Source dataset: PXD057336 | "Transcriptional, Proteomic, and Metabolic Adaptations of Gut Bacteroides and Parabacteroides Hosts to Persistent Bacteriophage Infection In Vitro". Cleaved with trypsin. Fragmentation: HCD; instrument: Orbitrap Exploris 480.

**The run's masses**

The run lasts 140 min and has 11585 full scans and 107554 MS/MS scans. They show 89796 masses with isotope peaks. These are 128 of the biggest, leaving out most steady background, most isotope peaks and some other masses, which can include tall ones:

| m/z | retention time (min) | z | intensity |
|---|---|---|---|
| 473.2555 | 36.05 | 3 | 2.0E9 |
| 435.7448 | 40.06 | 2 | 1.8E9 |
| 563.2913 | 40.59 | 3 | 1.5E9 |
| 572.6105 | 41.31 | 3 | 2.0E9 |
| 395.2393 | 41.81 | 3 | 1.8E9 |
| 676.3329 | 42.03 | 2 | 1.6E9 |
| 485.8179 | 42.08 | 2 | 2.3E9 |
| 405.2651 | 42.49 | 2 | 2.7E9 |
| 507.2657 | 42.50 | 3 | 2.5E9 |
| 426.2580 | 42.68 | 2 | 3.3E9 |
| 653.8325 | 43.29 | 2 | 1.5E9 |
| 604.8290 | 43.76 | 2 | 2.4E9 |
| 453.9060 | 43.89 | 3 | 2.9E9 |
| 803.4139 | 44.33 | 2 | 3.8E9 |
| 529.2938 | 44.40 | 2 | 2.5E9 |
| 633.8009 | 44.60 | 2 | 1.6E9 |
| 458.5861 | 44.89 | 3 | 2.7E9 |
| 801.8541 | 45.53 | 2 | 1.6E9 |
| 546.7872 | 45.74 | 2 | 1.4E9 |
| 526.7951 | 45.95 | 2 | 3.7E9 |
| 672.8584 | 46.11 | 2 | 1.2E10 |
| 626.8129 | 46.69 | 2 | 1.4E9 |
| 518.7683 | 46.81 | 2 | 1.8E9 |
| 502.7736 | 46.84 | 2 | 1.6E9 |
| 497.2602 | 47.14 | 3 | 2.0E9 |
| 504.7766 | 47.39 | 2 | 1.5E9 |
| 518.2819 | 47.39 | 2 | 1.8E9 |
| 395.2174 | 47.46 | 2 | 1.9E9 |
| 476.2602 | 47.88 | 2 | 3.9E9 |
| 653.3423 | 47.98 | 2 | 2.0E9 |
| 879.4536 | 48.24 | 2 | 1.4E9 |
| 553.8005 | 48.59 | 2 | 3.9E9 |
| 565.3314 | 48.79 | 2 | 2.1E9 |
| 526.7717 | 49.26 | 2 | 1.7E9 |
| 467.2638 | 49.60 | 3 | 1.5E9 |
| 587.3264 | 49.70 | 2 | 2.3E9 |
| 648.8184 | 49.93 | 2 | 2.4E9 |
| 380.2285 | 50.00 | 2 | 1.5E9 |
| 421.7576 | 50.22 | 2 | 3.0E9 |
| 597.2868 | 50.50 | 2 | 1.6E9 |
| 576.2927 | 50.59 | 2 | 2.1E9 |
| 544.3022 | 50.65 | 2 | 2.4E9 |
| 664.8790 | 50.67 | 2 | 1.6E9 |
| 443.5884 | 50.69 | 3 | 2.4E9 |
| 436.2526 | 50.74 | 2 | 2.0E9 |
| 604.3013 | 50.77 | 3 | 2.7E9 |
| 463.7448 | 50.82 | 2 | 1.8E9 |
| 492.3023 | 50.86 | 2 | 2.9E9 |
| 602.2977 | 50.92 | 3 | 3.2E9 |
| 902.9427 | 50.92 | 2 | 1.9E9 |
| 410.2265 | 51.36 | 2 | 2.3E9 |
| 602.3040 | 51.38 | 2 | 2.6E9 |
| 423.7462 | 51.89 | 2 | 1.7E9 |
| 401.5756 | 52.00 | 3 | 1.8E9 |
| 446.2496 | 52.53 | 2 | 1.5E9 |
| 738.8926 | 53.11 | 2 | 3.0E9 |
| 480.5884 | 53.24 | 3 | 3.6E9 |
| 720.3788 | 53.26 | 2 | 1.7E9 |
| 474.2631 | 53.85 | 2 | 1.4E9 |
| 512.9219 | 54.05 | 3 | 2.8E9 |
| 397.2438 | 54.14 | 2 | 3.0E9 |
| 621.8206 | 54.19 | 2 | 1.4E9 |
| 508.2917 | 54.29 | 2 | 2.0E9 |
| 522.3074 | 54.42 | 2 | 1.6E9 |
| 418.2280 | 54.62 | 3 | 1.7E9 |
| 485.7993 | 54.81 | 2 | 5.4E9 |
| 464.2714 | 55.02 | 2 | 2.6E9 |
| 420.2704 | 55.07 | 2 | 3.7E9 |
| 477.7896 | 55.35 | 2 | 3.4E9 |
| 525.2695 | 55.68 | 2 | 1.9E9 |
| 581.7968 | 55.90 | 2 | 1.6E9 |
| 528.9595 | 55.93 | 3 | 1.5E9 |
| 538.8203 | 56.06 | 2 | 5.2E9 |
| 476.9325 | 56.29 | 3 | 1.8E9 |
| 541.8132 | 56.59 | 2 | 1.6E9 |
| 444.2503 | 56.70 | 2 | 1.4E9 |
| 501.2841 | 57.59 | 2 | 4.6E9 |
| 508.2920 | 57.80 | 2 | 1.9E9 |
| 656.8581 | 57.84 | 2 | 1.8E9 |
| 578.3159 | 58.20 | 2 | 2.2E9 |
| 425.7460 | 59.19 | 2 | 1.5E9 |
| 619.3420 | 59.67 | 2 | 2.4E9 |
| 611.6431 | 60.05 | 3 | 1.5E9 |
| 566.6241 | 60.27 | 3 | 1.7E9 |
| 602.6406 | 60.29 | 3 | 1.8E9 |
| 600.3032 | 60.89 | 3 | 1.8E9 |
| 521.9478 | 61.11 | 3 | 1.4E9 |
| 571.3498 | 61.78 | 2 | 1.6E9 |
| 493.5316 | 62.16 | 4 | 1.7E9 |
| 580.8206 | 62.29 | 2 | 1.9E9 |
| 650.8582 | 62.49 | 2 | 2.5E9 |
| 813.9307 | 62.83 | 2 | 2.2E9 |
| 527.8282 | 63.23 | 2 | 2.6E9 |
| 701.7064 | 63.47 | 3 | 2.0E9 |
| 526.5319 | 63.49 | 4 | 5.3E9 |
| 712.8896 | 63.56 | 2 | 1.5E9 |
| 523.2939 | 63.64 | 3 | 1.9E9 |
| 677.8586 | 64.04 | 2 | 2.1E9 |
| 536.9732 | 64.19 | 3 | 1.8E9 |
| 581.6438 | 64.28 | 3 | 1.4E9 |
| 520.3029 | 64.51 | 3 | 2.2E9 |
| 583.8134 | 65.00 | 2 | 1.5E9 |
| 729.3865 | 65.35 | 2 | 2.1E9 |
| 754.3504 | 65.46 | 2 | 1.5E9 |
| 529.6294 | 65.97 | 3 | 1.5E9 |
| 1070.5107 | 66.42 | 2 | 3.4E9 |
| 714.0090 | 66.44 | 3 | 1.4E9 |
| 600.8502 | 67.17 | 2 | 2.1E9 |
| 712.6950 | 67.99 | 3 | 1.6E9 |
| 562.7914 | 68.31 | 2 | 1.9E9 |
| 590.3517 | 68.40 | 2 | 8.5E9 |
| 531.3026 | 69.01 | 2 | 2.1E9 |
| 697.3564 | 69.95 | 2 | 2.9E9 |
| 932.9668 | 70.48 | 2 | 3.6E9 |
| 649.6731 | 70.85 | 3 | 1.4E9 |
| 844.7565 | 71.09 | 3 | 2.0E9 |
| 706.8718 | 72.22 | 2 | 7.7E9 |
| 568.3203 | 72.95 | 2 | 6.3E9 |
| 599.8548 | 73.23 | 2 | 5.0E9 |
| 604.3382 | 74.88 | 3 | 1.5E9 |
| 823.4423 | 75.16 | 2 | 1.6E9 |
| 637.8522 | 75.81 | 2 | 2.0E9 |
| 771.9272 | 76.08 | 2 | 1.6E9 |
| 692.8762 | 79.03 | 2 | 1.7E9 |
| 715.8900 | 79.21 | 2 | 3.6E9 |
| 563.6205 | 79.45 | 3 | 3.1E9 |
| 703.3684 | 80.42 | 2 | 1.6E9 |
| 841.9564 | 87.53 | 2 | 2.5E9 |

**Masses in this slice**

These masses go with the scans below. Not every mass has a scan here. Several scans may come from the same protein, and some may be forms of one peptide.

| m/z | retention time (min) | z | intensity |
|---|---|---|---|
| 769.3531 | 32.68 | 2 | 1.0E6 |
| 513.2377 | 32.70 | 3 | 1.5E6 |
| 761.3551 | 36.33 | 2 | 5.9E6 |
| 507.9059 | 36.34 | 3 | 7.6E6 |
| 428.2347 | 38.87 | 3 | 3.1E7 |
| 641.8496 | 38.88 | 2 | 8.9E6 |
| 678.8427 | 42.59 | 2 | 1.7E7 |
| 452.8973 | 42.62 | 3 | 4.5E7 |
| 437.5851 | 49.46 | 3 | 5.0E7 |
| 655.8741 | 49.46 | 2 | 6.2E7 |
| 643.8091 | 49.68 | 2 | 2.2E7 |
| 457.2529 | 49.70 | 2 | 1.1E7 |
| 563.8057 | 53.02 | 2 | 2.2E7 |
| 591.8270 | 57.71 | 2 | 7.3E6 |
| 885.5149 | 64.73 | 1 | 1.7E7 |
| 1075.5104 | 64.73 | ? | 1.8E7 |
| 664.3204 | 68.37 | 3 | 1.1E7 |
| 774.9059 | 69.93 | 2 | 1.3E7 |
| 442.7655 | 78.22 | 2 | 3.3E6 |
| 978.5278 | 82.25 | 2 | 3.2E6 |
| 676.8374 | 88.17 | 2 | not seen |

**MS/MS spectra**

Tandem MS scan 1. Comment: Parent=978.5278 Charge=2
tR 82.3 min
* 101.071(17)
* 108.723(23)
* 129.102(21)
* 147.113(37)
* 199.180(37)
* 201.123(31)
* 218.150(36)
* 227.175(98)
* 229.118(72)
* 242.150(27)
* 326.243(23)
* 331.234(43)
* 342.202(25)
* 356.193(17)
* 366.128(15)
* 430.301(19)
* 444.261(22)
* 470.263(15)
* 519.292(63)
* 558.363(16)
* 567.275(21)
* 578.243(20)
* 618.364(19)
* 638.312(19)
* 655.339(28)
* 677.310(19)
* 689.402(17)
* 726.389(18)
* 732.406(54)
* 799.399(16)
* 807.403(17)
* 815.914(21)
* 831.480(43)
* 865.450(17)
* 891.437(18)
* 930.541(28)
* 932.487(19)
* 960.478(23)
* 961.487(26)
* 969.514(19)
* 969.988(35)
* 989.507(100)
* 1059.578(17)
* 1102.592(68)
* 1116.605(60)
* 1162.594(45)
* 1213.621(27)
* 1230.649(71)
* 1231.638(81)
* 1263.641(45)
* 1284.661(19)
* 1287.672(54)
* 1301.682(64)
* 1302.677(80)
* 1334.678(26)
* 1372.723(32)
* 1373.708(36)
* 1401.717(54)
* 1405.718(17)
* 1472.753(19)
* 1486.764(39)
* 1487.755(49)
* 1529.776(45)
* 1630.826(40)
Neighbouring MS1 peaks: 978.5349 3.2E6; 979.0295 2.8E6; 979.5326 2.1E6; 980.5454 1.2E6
Candidate peptides:
* ILVTGANGQLGNEMQVLAK (confident)
Annotated peaks: 147.113 y1 +K; 218.150 y2 +A; 331.234 y3 +L; 430.301 y4 +V; 558.363 y5 +Q; 689.402 y6 +M; 932.487 y8 +NE; 989.507 y9 +G; 1102.592 y10 +L; 1230.649 y11 +Q; 1287.672 y12 +G; 1401.717 y13 +N; 1472.753 y14 +A; 1529.776 y15 +G; 1630.826 y16 +T; 815.914 y16²⁺; 865.450 y17²⁺ +V; 227.175 b2 +IL; 326.243 b3 +V; 129.102 y1-H2O; 201.123 y2-NH3; 1213.621 y11-NH3; 807.403 y16-NH3²⁺; 199.180 a2; 242.150 internal-QL; 356.193 internal-GQLG; 101.071 imm Q
Another precursor seems to contribute: SVSYDAATGTLTIVDSNDK (2+), giving 578.243 y5; 677.310 y6; 891.437 y8; 1162.594 y11; 1263.641 y12; 1334.678 y13; 1405.718 y14

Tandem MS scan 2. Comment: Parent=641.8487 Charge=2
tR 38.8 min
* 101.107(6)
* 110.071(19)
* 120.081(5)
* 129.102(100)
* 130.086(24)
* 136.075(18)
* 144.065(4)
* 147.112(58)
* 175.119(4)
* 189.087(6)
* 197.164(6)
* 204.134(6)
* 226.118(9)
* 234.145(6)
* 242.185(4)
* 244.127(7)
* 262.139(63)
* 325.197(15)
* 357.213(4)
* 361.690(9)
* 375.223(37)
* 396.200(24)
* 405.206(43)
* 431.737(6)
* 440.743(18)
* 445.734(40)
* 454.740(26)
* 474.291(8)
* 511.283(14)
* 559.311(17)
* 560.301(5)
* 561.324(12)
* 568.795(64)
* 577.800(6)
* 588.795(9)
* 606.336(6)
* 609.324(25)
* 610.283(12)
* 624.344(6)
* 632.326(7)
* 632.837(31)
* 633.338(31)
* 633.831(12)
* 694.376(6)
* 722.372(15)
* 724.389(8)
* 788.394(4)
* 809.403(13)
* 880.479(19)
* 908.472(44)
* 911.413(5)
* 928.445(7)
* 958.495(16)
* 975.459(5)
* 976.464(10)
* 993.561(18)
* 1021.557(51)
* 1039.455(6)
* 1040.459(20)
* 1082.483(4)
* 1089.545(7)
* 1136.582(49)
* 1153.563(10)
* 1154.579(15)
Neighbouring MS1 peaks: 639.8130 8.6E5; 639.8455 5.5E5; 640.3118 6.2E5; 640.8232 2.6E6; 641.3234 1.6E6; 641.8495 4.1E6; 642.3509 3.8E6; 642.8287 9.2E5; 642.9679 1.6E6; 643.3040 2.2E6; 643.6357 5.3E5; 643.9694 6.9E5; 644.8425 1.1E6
Candidate peptides:
* APRPHYSVLDK (confident)
Annotated peaks: 147.112 y1 +K; 262.139 y2 +D; 375.223 y3 +L; 474.291 y4 +V; 561.324 y5 +S; 724.389 y6 +Y; 958.495 y8 +PH; 606.336 y10²⁺ +PR; 325.197 b3 +APR; 559.311 b5 +PH; 722.372 b6 +Y; 361.690 b6²⁺; 809.403 b7 +S; 405.206 b7²⁺; 908.472 b8 +V; 454.740 b8²⁺; 1021.557 b9 +L; 511.283 b9²⁺; 1136.582 b10 +D; 568.795 b10²⁺; 129.102 y1-H2O; 130.086 y1-NH3; 244.127 y2-H2O; 357.213 y3-H2O; 396.200 b7-H2O²⁺; 445.734 b8-H2O²⁺; 694.376 a6; 880.479 a8; 993.561 a9; 632.837 prec-H2O²⁺; 633.338 prec-NH3²⁺; 101.107 imm K; 110.071 imm H; 136.075 imm Y

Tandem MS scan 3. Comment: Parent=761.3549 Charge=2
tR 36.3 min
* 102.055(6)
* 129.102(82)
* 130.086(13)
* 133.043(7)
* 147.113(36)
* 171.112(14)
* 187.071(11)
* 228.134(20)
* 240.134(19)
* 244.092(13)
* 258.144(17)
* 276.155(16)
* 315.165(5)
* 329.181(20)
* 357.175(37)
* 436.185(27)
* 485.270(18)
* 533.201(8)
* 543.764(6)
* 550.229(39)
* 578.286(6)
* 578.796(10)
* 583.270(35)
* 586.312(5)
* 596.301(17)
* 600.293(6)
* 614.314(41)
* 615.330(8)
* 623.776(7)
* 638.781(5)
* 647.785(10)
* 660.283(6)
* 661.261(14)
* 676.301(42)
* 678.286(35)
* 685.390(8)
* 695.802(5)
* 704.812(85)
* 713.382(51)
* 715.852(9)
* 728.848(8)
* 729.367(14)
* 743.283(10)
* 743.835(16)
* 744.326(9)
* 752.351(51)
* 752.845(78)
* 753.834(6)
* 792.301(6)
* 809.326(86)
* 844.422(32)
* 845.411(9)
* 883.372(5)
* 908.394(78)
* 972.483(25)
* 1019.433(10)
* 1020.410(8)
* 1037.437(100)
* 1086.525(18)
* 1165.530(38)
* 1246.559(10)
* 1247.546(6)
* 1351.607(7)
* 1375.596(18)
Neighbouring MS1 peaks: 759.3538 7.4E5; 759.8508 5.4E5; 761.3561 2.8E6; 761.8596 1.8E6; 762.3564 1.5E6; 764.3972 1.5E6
Candidate peptides:
* LGGEKEVMQNC[+57.0215]EK (confident)
Annotated peaks: 147.113 y1 +K; 276.155 y2 +E; 436.185 y3 +C[+57.0215]; 550.229 y4 +N; 678.286 y5 +Q; 809.326 y6 +M; 908.394 y7 +V; 1037.437 y8 +E; 1165.530 y9 +K; 583.270 y9²⁺; 647.785 y10²⁺ +E; 1351.607 y11 +G; 676.301 y11²⁺; 704.812 y12²⁺ +G; 171.112 b2 +LG; 228.134 b3 +G; 357.175 b4 +E; 485.270 b5 +K; 614.314 b6 +E; 713.382 b7 +V; 844.422 b8 +M; 972.483 b9 +Q; 1086.525 b10 +N; 543.764 b10²⁺; 1246.559 b11 +C[+57.0215]; 623.776 b11²⁺; 1375.596 b12 +E; 129.102 y1-H2O; 130.086 y1-NH3; 258.144 y2-H2O; 533.201 y4-NH3; 661.261 y5-NH3; 792.301 y6-NH3; 1019.433 y8-H2O; 1020.410 y8-NH3; 638.781 y10-H2O²⁺; 695.802 y12-H2O²⁺; 596.301 b6-H2O; 329.181 a4; 685.390 a7; 752.351 prec-H2O²⁺; 752.845 prec-NH3²⁺; 187.071 internal-GE; 244.092 internal-GGE; 315.165 internal-GEK; 102.055 imm E; 133.043 imm C(cam)

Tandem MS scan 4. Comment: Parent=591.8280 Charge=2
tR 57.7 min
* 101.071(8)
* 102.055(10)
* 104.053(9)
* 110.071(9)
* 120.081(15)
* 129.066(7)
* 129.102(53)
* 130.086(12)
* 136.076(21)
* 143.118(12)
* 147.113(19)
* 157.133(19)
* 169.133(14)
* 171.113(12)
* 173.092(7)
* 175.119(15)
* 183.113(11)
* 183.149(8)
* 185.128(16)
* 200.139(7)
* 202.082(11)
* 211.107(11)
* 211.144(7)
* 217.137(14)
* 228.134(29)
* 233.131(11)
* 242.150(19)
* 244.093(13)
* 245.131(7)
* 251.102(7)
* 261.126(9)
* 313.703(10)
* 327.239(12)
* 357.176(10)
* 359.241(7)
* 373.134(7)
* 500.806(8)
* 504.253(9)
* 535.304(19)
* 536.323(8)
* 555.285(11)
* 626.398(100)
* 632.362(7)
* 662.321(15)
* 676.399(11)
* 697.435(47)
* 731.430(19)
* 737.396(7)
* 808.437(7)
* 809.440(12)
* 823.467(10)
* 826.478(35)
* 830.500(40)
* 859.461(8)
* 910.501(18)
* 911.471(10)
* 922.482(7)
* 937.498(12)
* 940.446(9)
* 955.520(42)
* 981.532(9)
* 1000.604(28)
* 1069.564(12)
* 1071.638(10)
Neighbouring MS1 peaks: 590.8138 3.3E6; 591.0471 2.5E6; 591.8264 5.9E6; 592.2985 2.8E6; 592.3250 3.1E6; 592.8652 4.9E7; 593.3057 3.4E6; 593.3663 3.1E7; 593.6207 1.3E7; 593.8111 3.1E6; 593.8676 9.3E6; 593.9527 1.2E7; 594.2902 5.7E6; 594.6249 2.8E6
Candidate peptides:
* LNEEAPGILAR (confident)
Annotated peaks: 175.119 y1 +R; 359.241 y3 +LA; 626.398 y6 +PGI; 313.703 y6²⁺; 697.435 y7 +A; 826.478 y8 +E; 955.520 y9 +E; 1069.564 y10 +N; 228.134 b2 +LN; 357.176 b3 +E; 937.498 b9; 211.107 b2-NH3; 200.139 a2; 373.134 internal-NEE; 102.055 imm E

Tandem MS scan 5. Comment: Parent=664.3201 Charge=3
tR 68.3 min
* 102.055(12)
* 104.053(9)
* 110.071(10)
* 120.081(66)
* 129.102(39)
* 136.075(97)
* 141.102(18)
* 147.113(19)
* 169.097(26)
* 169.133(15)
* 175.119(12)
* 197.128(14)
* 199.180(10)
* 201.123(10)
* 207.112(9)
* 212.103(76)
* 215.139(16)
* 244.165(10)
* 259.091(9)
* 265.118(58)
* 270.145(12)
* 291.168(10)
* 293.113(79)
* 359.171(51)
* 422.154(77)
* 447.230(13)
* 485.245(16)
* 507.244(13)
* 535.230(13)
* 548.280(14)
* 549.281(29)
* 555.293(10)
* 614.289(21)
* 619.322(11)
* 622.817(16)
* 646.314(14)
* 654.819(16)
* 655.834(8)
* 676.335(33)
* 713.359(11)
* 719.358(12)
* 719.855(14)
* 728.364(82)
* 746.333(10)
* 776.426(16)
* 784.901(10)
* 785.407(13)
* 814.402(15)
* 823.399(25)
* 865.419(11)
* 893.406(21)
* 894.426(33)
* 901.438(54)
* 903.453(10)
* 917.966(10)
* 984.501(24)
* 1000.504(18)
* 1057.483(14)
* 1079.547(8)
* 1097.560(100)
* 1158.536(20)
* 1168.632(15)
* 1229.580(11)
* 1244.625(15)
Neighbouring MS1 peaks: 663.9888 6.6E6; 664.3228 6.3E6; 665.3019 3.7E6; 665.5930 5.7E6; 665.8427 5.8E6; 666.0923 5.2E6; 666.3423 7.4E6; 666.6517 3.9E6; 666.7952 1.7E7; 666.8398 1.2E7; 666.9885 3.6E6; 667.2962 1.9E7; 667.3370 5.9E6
Candidate peptides: no peptide assigned

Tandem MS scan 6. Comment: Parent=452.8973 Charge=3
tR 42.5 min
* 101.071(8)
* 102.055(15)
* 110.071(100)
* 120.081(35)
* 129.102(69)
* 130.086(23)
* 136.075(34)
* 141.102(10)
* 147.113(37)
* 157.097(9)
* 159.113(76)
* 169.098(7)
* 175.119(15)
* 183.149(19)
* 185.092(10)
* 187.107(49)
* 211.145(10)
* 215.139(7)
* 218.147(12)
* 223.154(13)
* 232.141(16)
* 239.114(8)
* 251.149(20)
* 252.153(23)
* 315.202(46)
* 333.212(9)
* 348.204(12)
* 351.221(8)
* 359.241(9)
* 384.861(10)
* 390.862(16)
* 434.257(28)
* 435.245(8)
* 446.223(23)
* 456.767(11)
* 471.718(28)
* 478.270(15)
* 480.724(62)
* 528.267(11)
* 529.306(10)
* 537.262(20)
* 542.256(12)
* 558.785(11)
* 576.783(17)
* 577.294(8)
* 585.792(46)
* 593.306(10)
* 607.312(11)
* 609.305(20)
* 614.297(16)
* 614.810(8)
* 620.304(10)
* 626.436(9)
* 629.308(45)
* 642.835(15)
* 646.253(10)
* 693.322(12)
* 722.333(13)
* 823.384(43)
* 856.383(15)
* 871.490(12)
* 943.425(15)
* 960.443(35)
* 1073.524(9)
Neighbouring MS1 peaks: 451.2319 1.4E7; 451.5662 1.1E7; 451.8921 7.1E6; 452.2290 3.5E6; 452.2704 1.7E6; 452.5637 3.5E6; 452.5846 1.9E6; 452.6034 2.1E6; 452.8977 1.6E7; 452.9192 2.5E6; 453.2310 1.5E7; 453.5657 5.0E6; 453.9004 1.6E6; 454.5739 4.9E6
Candidate peptides:
* VSPLHTDEYPAK (confident)
Annotated peaks: 147.113 y1 +K; 218.147 y2 +A; 315.202 y3 +P; 478.270 y4 +Y; 607.312 y5 +E; 722.333 y6 +D; 823.384 y7 +T; 960.443 y8 +H; 480.724 y8²⁺; 1073.524 y9 +L; 537.262 y9²⁺; 585.792 y10²⁺ +P; 390.862 y10³⁺; 629.308 y11²⁺ +S; 187.107 b2 +VS; 129.102 y1-H2O; 130.086 y1-NH3; 471.718 y8-H2O²⁺; 576.783 y10-H2O²⁺; 620.304 y11-H2O²⁺; 169.098 b2-H2O; 159.113 a2; 157.097 internal-SP-CO; 183.149 internal-PL-CO; 185.092 internal-SP; 211.145 internal-PL; 223.154 internal-LH-CO; 239.114 internal-HT; 251.149 internal-LH; 348.204 internal-PLH; 693.322 internal-PLHTDE; 102.055 imm E; 110.071 imm H; 136.075 imm Y

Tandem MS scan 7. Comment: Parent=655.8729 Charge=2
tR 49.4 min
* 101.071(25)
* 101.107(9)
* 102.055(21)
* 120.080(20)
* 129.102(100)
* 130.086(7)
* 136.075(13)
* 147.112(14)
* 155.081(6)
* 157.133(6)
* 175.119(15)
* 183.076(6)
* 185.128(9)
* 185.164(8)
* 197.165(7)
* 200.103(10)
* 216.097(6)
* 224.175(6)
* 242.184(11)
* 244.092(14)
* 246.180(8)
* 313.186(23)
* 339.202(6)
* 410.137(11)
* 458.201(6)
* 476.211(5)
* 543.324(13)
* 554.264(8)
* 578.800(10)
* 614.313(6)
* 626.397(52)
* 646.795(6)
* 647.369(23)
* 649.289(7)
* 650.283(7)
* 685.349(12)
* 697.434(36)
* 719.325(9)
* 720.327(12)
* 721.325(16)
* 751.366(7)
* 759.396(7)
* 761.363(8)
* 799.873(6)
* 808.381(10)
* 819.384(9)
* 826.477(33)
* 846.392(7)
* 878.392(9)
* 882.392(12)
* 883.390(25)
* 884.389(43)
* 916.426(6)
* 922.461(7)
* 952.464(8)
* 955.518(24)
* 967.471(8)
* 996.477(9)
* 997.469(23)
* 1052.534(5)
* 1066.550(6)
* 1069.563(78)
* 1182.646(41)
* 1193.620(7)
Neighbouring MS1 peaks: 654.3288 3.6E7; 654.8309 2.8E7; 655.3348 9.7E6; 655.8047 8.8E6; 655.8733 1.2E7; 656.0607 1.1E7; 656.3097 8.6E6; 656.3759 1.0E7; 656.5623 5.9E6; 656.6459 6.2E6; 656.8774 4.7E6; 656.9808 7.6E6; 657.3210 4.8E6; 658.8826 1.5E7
Compared with scan 4, the neutral mass is about 128.09 Da heavier. Shared peaks include scan 4's y1, y6, y7, y8, y9 and y10.
Candidate peptides:
* KLNEEAPGILAR (confident)
Annotated peaks: 175.119 y1 +R; 626.397 y6; 697.434 y7 +A; 826.477 y8 +E; 955.518 y9 +E; 1069.563 y10 +N; 1182.646 y11 +L; 242.184 b2 +KL; 614.313 b5 +NEE; 685.349 b6 +A; 1052.534 y10-NH3; 224.175 b2-H2O; 339.202 b3-NH3; 101.107 a1; 102.055 imm E
Another precursor seems to contribute: QAEFIEASENSSYNKYTDGPNKK (4+), giving 147.112 y1; 200.103 b2; 476.211 b4; 543.324 y5; 759.396 y7; 922.461 y8

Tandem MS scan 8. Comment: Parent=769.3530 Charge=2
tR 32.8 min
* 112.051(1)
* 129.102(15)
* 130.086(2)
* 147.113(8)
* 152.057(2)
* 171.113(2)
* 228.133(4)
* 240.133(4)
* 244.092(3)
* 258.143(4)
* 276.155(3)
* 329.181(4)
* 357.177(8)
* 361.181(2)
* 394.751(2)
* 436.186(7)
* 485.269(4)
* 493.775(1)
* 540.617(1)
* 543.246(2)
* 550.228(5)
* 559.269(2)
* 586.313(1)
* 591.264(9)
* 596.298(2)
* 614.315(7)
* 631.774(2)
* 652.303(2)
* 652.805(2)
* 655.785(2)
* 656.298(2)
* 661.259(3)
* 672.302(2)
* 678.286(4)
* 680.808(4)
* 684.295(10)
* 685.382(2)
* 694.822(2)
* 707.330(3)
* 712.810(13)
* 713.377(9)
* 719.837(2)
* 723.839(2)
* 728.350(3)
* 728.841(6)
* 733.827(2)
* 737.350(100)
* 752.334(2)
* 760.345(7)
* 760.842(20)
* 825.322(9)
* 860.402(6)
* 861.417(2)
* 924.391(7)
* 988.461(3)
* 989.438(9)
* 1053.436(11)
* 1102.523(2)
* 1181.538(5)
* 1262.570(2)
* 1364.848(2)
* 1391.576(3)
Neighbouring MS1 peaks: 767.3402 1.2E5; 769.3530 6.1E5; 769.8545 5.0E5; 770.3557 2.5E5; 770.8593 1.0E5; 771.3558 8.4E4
Relative to scan 3, the neutral mass is about 16.00 Da heavier. Shared peaks include scan 3's b5, b6, b7, y1, y2, y3, y4 and y5. Moved by the same mass, divided by the ion's charge: scan 3's b8 to 860.402, b9 to 988.461, b10 to 1102.523, b11 to 1262.570, b11²⁺ to 631.774.
Candidate peptides:
* LGGEKEVM[+15.9949]QNC[+57.0215]EK (confident)
Annotated peaks: 147.113 y1 +K; 276.155 y2 +E; 436.186 y3 +C[+57.0215]; 550.228 y4 +N; 678.286 y5 +Q; 825.322 y6 +M[+15.9949]; 924.391 y7 +V; 1053.436 y8 +E; 1181.538 y9 +K; 591.264 y9²⁺; 655.785 y10²⁺ +E; 684.295 y11²⁺ +G; 712.810 y12²⁺ +G; 171.113 b2 +LG; 228.133 b3 +G; 357.177 b4 +E; 485.269 b5 +K; 614.315 b6 +E; 713.377 b7 +V; 860.402 b8 +M[+15.9949]; 988.461 b9 +Q; 1102.523 b10 +N; 1262.570 b11 +C[+57.0215]; 631.774 b11²⁺; 1391.576 b12 +E; 129.102 y1-H2O; 130.086 y1-NH3; 258.143 y2-H2O; 661.259 y5-NH3; 989.438 y8-CH4SO; 559.269 y9-CH4SO²⁺; 652.303 y11-CH4SO²⁺; 680.808 y12-CH4SO²⁺; 596.298 b6-H2O; 543.246 b10-NH3²⁺; 329.181 a4; 685.382 a7; 737.350 prec-CH4SO²⁺; 760.345 prec-H2O²⁺; 760.842 prec-NH3²⁺; 244.092 internal-GGE; 652.805 y11-CH4SO²⁺ M+1

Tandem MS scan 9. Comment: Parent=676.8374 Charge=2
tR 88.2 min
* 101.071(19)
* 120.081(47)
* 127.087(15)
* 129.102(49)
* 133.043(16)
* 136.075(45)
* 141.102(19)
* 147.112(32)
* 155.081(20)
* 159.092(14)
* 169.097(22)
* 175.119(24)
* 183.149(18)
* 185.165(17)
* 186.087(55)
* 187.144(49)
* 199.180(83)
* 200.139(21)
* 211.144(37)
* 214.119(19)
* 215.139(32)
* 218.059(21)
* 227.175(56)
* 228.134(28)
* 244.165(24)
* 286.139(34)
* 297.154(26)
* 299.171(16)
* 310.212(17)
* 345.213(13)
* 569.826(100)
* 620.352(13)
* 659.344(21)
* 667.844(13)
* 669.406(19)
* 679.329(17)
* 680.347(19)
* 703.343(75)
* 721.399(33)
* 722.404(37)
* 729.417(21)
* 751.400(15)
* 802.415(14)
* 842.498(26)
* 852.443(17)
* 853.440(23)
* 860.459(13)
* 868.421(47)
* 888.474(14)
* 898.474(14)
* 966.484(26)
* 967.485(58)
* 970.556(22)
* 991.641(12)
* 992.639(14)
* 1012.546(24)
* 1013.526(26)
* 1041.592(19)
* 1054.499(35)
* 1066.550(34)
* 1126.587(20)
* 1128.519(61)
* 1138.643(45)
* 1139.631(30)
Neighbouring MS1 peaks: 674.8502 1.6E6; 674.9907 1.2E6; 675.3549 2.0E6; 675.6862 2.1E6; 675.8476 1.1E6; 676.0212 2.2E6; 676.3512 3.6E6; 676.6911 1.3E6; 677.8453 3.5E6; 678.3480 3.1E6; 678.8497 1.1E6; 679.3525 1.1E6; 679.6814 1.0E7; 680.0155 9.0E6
Candidate peptides:
* ANLWGYAEMVAK (probable)
Annotated peaks: 147.112 y1 +K; 868.421 y8; 1054.499 y9 +W; 186.087 b2 +AN; 299.171 b3 +L; 129.102 y1-H2O; 200.139 y2-H2O; 136.075 imm Y; 159.092 imm W
Another precursor seems to contribute: DGIVNMGGFIATR (2+), giving 175.119 y1; 286.139 b3; 721.399 y7; 852.443 y8; 966.484 y9

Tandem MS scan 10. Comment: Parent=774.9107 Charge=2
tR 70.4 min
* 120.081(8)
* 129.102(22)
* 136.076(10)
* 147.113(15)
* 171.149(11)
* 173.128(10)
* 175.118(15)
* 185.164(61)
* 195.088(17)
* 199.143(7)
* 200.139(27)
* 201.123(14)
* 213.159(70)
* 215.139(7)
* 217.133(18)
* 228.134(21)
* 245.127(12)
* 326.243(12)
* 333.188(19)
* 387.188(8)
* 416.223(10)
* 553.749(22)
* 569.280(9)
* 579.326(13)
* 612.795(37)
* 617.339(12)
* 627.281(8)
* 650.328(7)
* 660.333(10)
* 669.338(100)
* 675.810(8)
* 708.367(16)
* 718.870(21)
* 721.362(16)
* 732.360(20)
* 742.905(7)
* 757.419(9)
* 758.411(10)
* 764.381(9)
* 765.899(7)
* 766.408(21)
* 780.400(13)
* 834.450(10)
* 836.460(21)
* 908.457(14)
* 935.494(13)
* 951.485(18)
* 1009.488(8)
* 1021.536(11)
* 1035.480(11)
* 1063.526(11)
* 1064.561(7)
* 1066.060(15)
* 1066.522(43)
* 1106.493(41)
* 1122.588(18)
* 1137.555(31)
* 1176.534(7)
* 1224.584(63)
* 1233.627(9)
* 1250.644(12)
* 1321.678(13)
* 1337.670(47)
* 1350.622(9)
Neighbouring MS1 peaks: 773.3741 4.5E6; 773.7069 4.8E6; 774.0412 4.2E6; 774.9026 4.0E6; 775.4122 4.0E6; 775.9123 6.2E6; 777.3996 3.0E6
Candidate peptides:
* NIAQTLQYGLSGQR (confident)
Annotated peaks: 175.118 y1 +R; 617.339 y6; 780.400 y7 +Y; 908.457 y8 +Q; 1021.536 y9 +L; 1122.588 y10 +T; 1250.644 y11 +Q; 1321.678 y12 +A; 228.134 b2 +NI; 1233.627 y11-NH3; 200.139 a2; 765.899 prec-H2O²⁺; 136.076 imm Y
Another precursor seems to contribute: LVLSADDKEFVGTR (2+), giving 213.159 b2; 326.243 b3; 333.188 y3; 579.326 y5; 708.367 y6; 836.460 y7; 951.485 y8; 1137.555 y10; 1224.584 y11; 1337.670 y12

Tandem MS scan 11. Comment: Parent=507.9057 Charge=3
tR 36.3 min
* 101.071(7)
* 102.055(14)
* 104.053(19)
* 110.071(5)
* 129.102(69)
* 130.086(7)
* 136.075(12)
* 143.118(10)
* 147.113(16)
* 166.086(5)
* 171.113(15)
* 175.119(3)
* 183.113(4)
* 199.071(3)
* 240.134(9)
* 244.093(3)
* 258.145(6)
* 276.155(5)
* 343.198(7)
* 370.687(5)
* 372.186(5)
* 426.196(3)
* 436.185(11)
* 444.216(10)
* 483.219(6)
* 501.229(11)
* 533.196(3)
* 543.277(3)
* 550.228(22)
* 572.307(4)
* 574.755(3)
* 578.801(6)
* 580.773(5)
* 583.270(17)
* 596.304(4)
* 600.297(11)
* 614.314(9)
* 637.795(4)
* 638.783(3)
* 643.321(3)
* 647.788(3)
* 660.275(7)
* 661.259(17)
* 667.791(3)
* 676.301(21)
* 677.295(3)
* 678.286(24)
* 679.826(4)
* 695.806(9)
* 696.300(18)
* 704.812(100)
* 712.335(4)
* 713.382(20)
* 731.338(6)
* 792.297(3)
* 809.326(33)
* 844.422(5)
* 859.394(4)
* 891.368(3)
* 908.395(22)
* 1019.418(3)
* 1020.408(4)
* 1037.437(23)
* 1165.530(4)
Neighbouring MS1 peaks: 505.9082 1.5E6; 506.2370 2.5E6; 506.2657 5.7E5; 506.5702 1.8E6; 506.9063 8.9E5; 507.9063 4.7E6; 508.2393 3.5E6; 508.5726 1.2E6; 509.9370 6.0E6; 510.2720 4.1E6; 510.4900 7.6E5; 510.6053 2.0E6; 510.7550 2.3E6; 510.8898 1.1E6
Same neutral mass as scan 3, in a different charge state and at about the same time. The peaks in common include scan 3's y6, y7, y8, y9, y9²⁺, y10²⁺, y11²⁺ and y12²⁺.
Candidate peptides:
* LGGEKEVMQNC[+57.0215]EK (confident)
Annotated peaks: 147.113 y1 +K; 276.155 y2 +E; 436.185 y3 +C[+57.0215]; 550.228 y4 +N; 678.286 y5 +Q; 809.326 y6 +M; 908.395 y7 +V; 1037.437 y8 +E; 1165.530 y9 +K; 583.270 y9²⁺; 647.788 y10²⁺ +E; 676.301 y11²⁺ +G; 704.812 y12²⁺ +G; 171.113 b2 +LG; 614.314 b6; 713.382 b7 +V; 844.422 b8 +M; 129.102 y1-H2O; 130.086 y1-NH3; 258.145 y2-H2O; 533.196 y4-NH3; 660.275 y5-H2O; 661.259 y5-NH3; 792.297 y6-NH3; 891.368 y7-NH3; 1019.418 y8-H2O; 1020.408 y8-NH3; 574.755 y9-NH3²⁺; 638.783 y10-H2O²⁺; 667.791 y11-NH3²⁺; 695.806 y12-H2O²⁺; 696.300 y12-NH3²⁺; 596.304 b6-H2O; 143.118 a2; 244.093 internal-GGE; 372.186 internal-GGEK; 101.071 imm Q; 102.055 imm E; 104.053 imm M

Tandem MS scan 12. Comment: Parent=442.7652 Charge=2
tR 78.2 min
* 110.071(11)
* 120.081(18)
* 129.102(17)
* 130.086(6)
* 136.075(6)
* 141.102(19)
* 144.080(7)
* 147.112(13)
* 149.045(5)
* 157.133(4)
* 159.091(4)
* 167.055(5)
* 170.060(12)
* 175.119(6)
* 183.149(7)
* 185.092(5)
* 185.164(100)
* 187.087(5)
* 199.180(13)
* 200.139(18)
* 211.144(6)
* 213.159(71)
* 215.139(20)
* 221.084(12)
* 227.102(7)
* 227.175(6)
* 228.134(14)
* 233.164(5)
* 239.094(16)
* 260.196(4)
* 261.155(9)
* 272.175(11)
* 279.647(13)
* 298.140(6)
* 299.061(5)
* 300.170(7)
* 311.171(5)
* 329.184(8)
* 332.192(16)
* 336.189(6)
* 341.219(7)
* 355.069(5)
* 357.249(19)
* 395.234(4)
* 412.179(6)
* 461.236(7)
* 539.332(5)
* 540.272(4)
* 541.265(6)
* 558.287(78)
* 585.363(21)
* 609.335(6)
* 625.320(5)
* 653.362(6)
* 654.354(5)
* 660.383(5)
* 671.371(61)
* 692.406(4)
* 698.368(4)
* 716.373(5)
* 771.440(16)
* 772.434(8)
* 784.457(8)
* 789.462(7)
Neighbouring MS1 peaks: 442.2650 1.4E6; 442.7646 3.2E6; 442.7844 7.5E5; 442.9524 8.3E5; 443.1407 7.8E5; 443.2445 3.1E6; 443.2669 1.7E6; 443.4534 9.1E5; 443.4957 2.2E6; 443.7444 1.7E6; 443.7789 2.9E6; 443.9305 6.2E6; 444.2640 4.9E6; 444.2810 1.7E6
Candidate peptides:
* LWLDPIK (probable)
Annotated peaks: 147.112 y1 +K; 260.196 y2 +I; 357.249 y3 +P; 585.363 y5 +LD; 771.440 y6 +W; 300.170 b2 +LW; 129.102 y1-H2O; 130.086 y1-NH3; 272.175 a2; 159.091 imm W

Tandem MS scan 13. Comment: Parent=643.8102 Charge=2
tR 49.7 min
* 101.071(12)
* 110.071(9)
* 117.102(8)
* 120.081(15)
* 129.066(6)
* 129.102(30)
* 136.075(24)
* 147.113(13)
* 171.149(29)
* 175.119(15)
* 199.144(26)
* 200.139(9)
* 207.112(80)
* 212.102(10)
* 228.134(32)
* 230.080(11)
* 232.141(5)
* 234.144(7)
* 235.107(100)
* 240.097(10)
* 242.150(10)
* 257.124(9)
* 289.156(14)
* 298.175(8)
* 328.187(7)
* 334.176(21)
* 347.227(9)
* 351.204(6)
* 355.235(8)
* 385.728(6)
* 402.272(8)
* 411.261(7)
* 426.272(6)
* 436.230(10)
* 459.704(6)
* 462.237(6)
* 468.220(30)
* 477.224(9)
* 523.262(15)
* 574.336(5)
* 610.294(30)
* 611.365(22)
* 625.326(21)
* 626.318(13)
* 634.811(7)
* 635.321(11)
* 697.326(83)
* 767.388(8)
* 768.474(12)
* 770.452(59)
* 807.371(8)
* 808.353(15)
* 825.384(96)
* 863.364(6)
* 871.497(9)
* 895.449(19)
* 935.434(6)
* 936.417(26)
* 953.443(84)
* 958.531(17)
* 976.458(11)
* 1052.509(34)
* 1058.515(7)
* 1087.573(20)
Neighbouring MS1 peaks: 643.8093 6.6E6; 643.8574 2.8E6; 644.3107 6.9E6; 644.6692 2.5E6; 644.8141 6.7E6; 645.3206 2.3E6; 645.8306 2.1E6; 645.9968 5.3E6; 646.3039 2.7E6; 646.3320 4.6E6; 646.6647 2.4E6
Candidate peptides:
* SFVQQSSSFGGR (confident)
Annotated peaks: 175.119 y1 +R; 232.141 y2 +G; 436.230 y4 +FG; 523.262 y5 +S; 610.294 y6 +S; 697.326 y7 +S; 825.384 y8 +Q; 953.443 y9 +Q; 477.224 y9²⁺; 1052.509 y10 +V; 235.107 b2 +SF; 334.176 b3 +V; 462.237 b4 +Q; 807.371 y8-H2O; 808.353 y8-NH3; 935.434 y9-H2O; 936.417 y9-NH3; 468.220 y9-H2O²⁺; 207.112 a2; 200.139 internal-VQ-CO; 228.134 internal-VQ; 257.124 internal-QQ; 101.071 imm Q; 120.081 imm F
Another precursor seems to contribute: VVESTPVATAGVR (2+), giving 199.144 b2; 328.187 b3; 770.452 y8; 871.497 y9; 958.531 y10; 1087.573 y11

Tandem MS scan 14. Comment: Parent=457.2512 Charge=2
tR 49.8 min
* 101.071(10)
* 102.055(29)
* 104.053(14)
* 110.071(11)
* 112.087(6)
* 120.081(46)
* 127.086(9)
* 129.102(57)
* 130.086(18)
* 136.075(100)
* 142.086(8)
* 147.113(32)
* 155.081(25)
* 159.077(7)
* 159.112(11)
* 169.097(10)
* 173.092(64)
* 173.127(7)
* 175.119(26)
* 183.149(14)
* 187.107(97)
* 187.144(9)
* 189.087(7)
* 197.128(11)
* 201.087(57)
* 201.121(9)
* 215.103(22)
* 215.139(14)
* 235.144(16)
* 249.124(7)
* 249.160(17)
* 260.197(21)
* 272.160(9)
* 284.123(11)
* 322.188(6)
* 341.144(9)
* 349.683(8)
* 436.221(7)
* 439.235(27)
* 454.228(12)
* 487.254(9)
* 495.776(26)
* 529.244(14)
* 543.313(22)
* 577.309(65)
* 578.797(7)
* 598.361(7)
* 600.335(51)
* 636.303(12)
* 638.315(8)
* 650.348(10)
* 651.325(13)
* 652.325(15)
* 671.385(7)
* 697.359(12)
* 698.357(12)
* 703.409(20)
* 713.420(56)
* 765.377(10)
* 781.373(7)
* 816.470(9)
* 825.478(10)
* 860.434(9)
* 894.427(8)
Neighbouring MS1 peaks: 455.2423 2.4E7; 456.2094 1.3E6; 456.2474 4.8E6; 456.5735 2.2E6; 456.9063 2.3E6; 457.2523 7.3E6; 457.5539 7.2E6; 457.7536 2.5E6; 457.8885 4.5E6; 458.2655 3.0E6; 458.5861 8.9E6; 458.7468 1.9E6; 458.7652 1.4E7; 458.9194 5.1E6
Candidate peptides:
* AELGPADIK (confident)
Annotated peaks: 147.113 y1 +K; 260.197 y2 +I; 543.313 y5 +PAD; 272.160 y5²⁺; 600.335 y6 +G; 713.420 y7 +L; 201.087 b2 +AE; 129.102 y1-H2O; 130.086 y1-NH3; 636.303 b7-H2O; 173.092 a2; 284.123 internal-PAD; 341.144 internal-GPAD; 102.055 imm E

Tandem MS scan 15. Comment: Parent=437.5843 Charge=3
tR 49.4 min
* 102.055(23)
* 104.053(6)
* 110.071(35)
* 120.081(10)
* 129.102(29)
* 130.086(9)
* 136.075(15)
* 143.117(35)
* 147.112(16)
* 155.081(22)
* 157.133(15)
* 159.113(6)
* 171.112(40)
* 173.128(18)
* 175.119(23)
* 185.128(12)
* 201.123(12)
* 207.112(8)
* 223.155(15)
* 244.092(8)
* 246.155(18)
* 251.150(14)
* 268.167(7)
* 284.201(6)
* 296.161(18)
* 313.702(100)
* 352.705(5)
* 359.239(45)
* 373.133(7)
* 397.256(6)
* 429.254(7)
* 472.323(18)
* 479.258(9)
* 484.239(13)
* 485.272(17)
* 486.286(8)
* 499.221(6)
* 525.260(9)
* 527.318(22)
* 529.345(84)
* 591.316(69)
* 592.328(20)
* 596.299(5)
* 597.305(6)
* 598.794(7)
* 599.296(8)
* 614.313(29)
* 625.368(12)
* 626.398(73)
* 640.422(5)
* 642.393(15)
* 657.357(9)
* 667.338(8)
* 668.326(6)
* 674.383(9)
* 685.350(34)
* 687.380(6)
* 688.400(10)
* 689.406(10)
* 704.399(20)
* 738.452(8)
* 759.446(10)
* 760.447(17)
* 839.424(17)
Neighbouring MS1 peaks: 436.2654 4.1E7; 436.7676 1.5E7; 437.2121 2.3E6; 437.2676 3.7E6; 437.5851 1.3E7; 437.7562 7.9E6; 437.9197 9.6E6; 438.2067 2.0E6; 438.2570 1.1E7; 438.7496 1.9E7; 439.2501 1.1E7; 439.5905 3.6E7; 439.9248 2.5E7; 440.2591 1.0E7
The same neutral mass as scan 7, in a different charge state and at about the same time. The peaks in common include that scan's b5, b6, y1 and y6.
Candidate peptides:
* KLNEEAPGILAR (confident)
Annotated peaks: 175.119 y1 +R; 246.155 y2 +A; 359.239 y3 +L; 472.323 y4 +I; 529.345 y5 +G; 626.398 y6 +P; 313.702 y6²⁺; 485.272 b4; 614.313 b5 +E; 685.350 b6 +A; 839.424 b8 +PG; 596.299 b5-H2O; 667.338 b6-H2O; 668.326 b6-NH3; 657.357 a6; 143.117 internal-GI-CO; 155.081 internal-PG; 157.133 internal-LA-CO; 171.112 internal-GI; 185.128 internal-LA; 244.092 internal-NE; 268.167 internal-PGI; 373.133 internal-NEE; 102.055 imm E

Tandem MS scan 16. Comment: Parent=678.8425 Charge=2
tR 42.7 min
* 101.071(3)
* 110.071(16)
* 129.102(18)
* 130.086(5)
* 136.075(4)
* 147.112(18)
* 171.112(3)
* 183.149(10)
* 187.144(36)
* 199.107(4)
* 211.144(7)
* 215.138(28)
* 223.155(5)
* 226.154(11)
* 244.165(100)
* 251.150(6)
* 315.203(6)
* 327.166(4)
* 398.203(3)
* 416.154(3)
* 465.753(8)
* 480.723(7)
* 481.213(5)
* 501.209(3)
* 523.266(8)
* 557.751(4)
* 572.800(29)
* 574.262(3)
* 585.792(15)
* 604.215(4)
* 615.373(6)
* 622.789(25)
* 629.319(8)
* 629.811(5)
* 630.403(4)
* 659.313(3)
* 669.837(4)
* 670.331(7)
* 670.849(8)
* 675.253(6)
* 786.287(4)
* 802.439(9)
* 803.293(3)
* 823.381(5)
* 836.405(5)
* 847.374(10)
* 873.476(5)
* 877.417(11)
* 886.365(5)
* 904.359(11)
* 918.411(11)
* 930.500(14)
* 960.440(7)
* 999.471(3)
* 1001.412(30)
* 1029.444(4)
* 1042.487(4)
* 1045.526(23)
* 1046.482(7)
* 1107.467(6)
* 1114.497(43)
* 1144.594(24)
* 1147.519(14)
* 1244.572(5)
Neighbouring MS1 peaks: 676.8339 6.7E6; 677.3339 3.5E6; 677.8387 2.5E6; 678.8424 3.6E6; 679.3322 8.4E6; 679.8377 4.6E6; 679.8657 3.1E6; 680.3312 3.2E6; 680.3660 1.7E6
Same neutral mass as scan 6, in a different charge state and at about the same time. The peaks in common include scan 6's y1, y3, y7, y8, y8²⁺ and y10²⁺.
Candidate peptides:
* VSPLHTDEYPAK (likely)
* VSPLHTDEYAPK (unlikely)
Annotated peaks under the best match: 147.112 y1 +K; 315.203 y3 +PA; 823.381 y7; 960.440 y8 +H; 480.723 y8²⁺; 585.792 y10²⁺ +PL; 1042.487 b9; 129.102 y1-H2O; 130.086 y1-NH3; 669.837 prec-H2O²⁺; 670.331 prec-NH3²⁺; 110.071 imm H; 136.075 imm Y

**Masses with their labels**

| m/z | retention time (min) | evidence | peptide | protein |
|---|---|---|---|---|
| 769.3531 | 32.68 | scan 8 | LGGEKEVM[+15.9949]QNC[+57.0215]EK | rfbD |
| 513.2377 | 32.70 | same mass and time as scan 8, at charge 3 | LGGEKEVM[+15.9949]QNC[+57.0215]EK | rfbD |
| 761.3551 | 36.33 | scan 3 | LGGEKEVMQNC[+57.0215]EK | rfbD |
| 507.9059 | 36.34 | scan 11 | LGGEKEVMQNC[+57.0215]EK | rfbD |
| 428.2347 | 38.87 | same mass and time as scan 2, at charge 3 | APRPHYSVLDK | rfbD |
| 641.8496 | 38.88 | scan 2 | APRPHYSVLDK | rfbD |
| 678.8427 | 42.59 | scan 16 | VSPLHTDEYPAK (uncertain) | rfbD, if the peptide is right |
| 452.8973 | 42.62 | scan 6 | VSPLHTDEYPAK | rfbD |
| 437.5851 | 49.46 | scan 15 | KLNEEAPGILAR | rfbD |
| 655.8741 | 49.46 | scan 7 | KLNEEAPGILAR | rfbD |
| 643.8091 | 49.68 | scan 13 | SFVQQSSSFGGR | AcrB/AcrD/AcrF family protein (A0AB37MA72) |
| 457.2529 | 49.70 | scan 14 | AELGPADIK | AcrB/AcrD/AcrF family protein (A0AB37MA72) |
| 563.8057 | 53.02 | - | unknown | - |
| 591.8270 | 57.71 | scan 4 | LNEEAPGILAR | rfbD |
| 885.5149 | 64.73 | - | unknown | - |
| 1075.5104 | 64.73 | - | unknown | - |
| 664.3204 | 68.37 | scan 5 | unknown | - |
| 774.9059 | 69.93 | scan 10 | NIAQTLQYGLSGQR | AcrB/AcrD/AcrF family protein (A0AB37MA72) |
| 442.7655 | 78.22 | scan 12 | LWLDPIK | AcrB/AcrD/AcrF family protein (A0AB37MA72) |
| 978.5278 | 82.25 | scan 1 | ILVTGANGQLGNEMQVLAK | rfbD |
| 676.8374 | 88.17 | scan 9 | ANLWGYAEMVAK | pepO |

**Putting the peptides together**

- Scans 1, 2, 3, 4, 6, 7, 8, 11 and 15: 6 peptides of dTDP-4-dehydrorhamnose reductase (rfbD, A0A412Y610, Bacteroides intestinalis). These scans cover residues 3-21, 77-88, 131-143 and 235-257 of its 285 residues. Scan 16 may belong here too.
- Scans 10, 12, 13 and 14: 4 peptides of AcrB/AcrD/AcrF family protein (DWZ32_08860, A0AB37MA72, Bacteroides intestinalis). These scans cover residues 186-192, 261-269, 638-649 and 716-729 of its 1010 residues.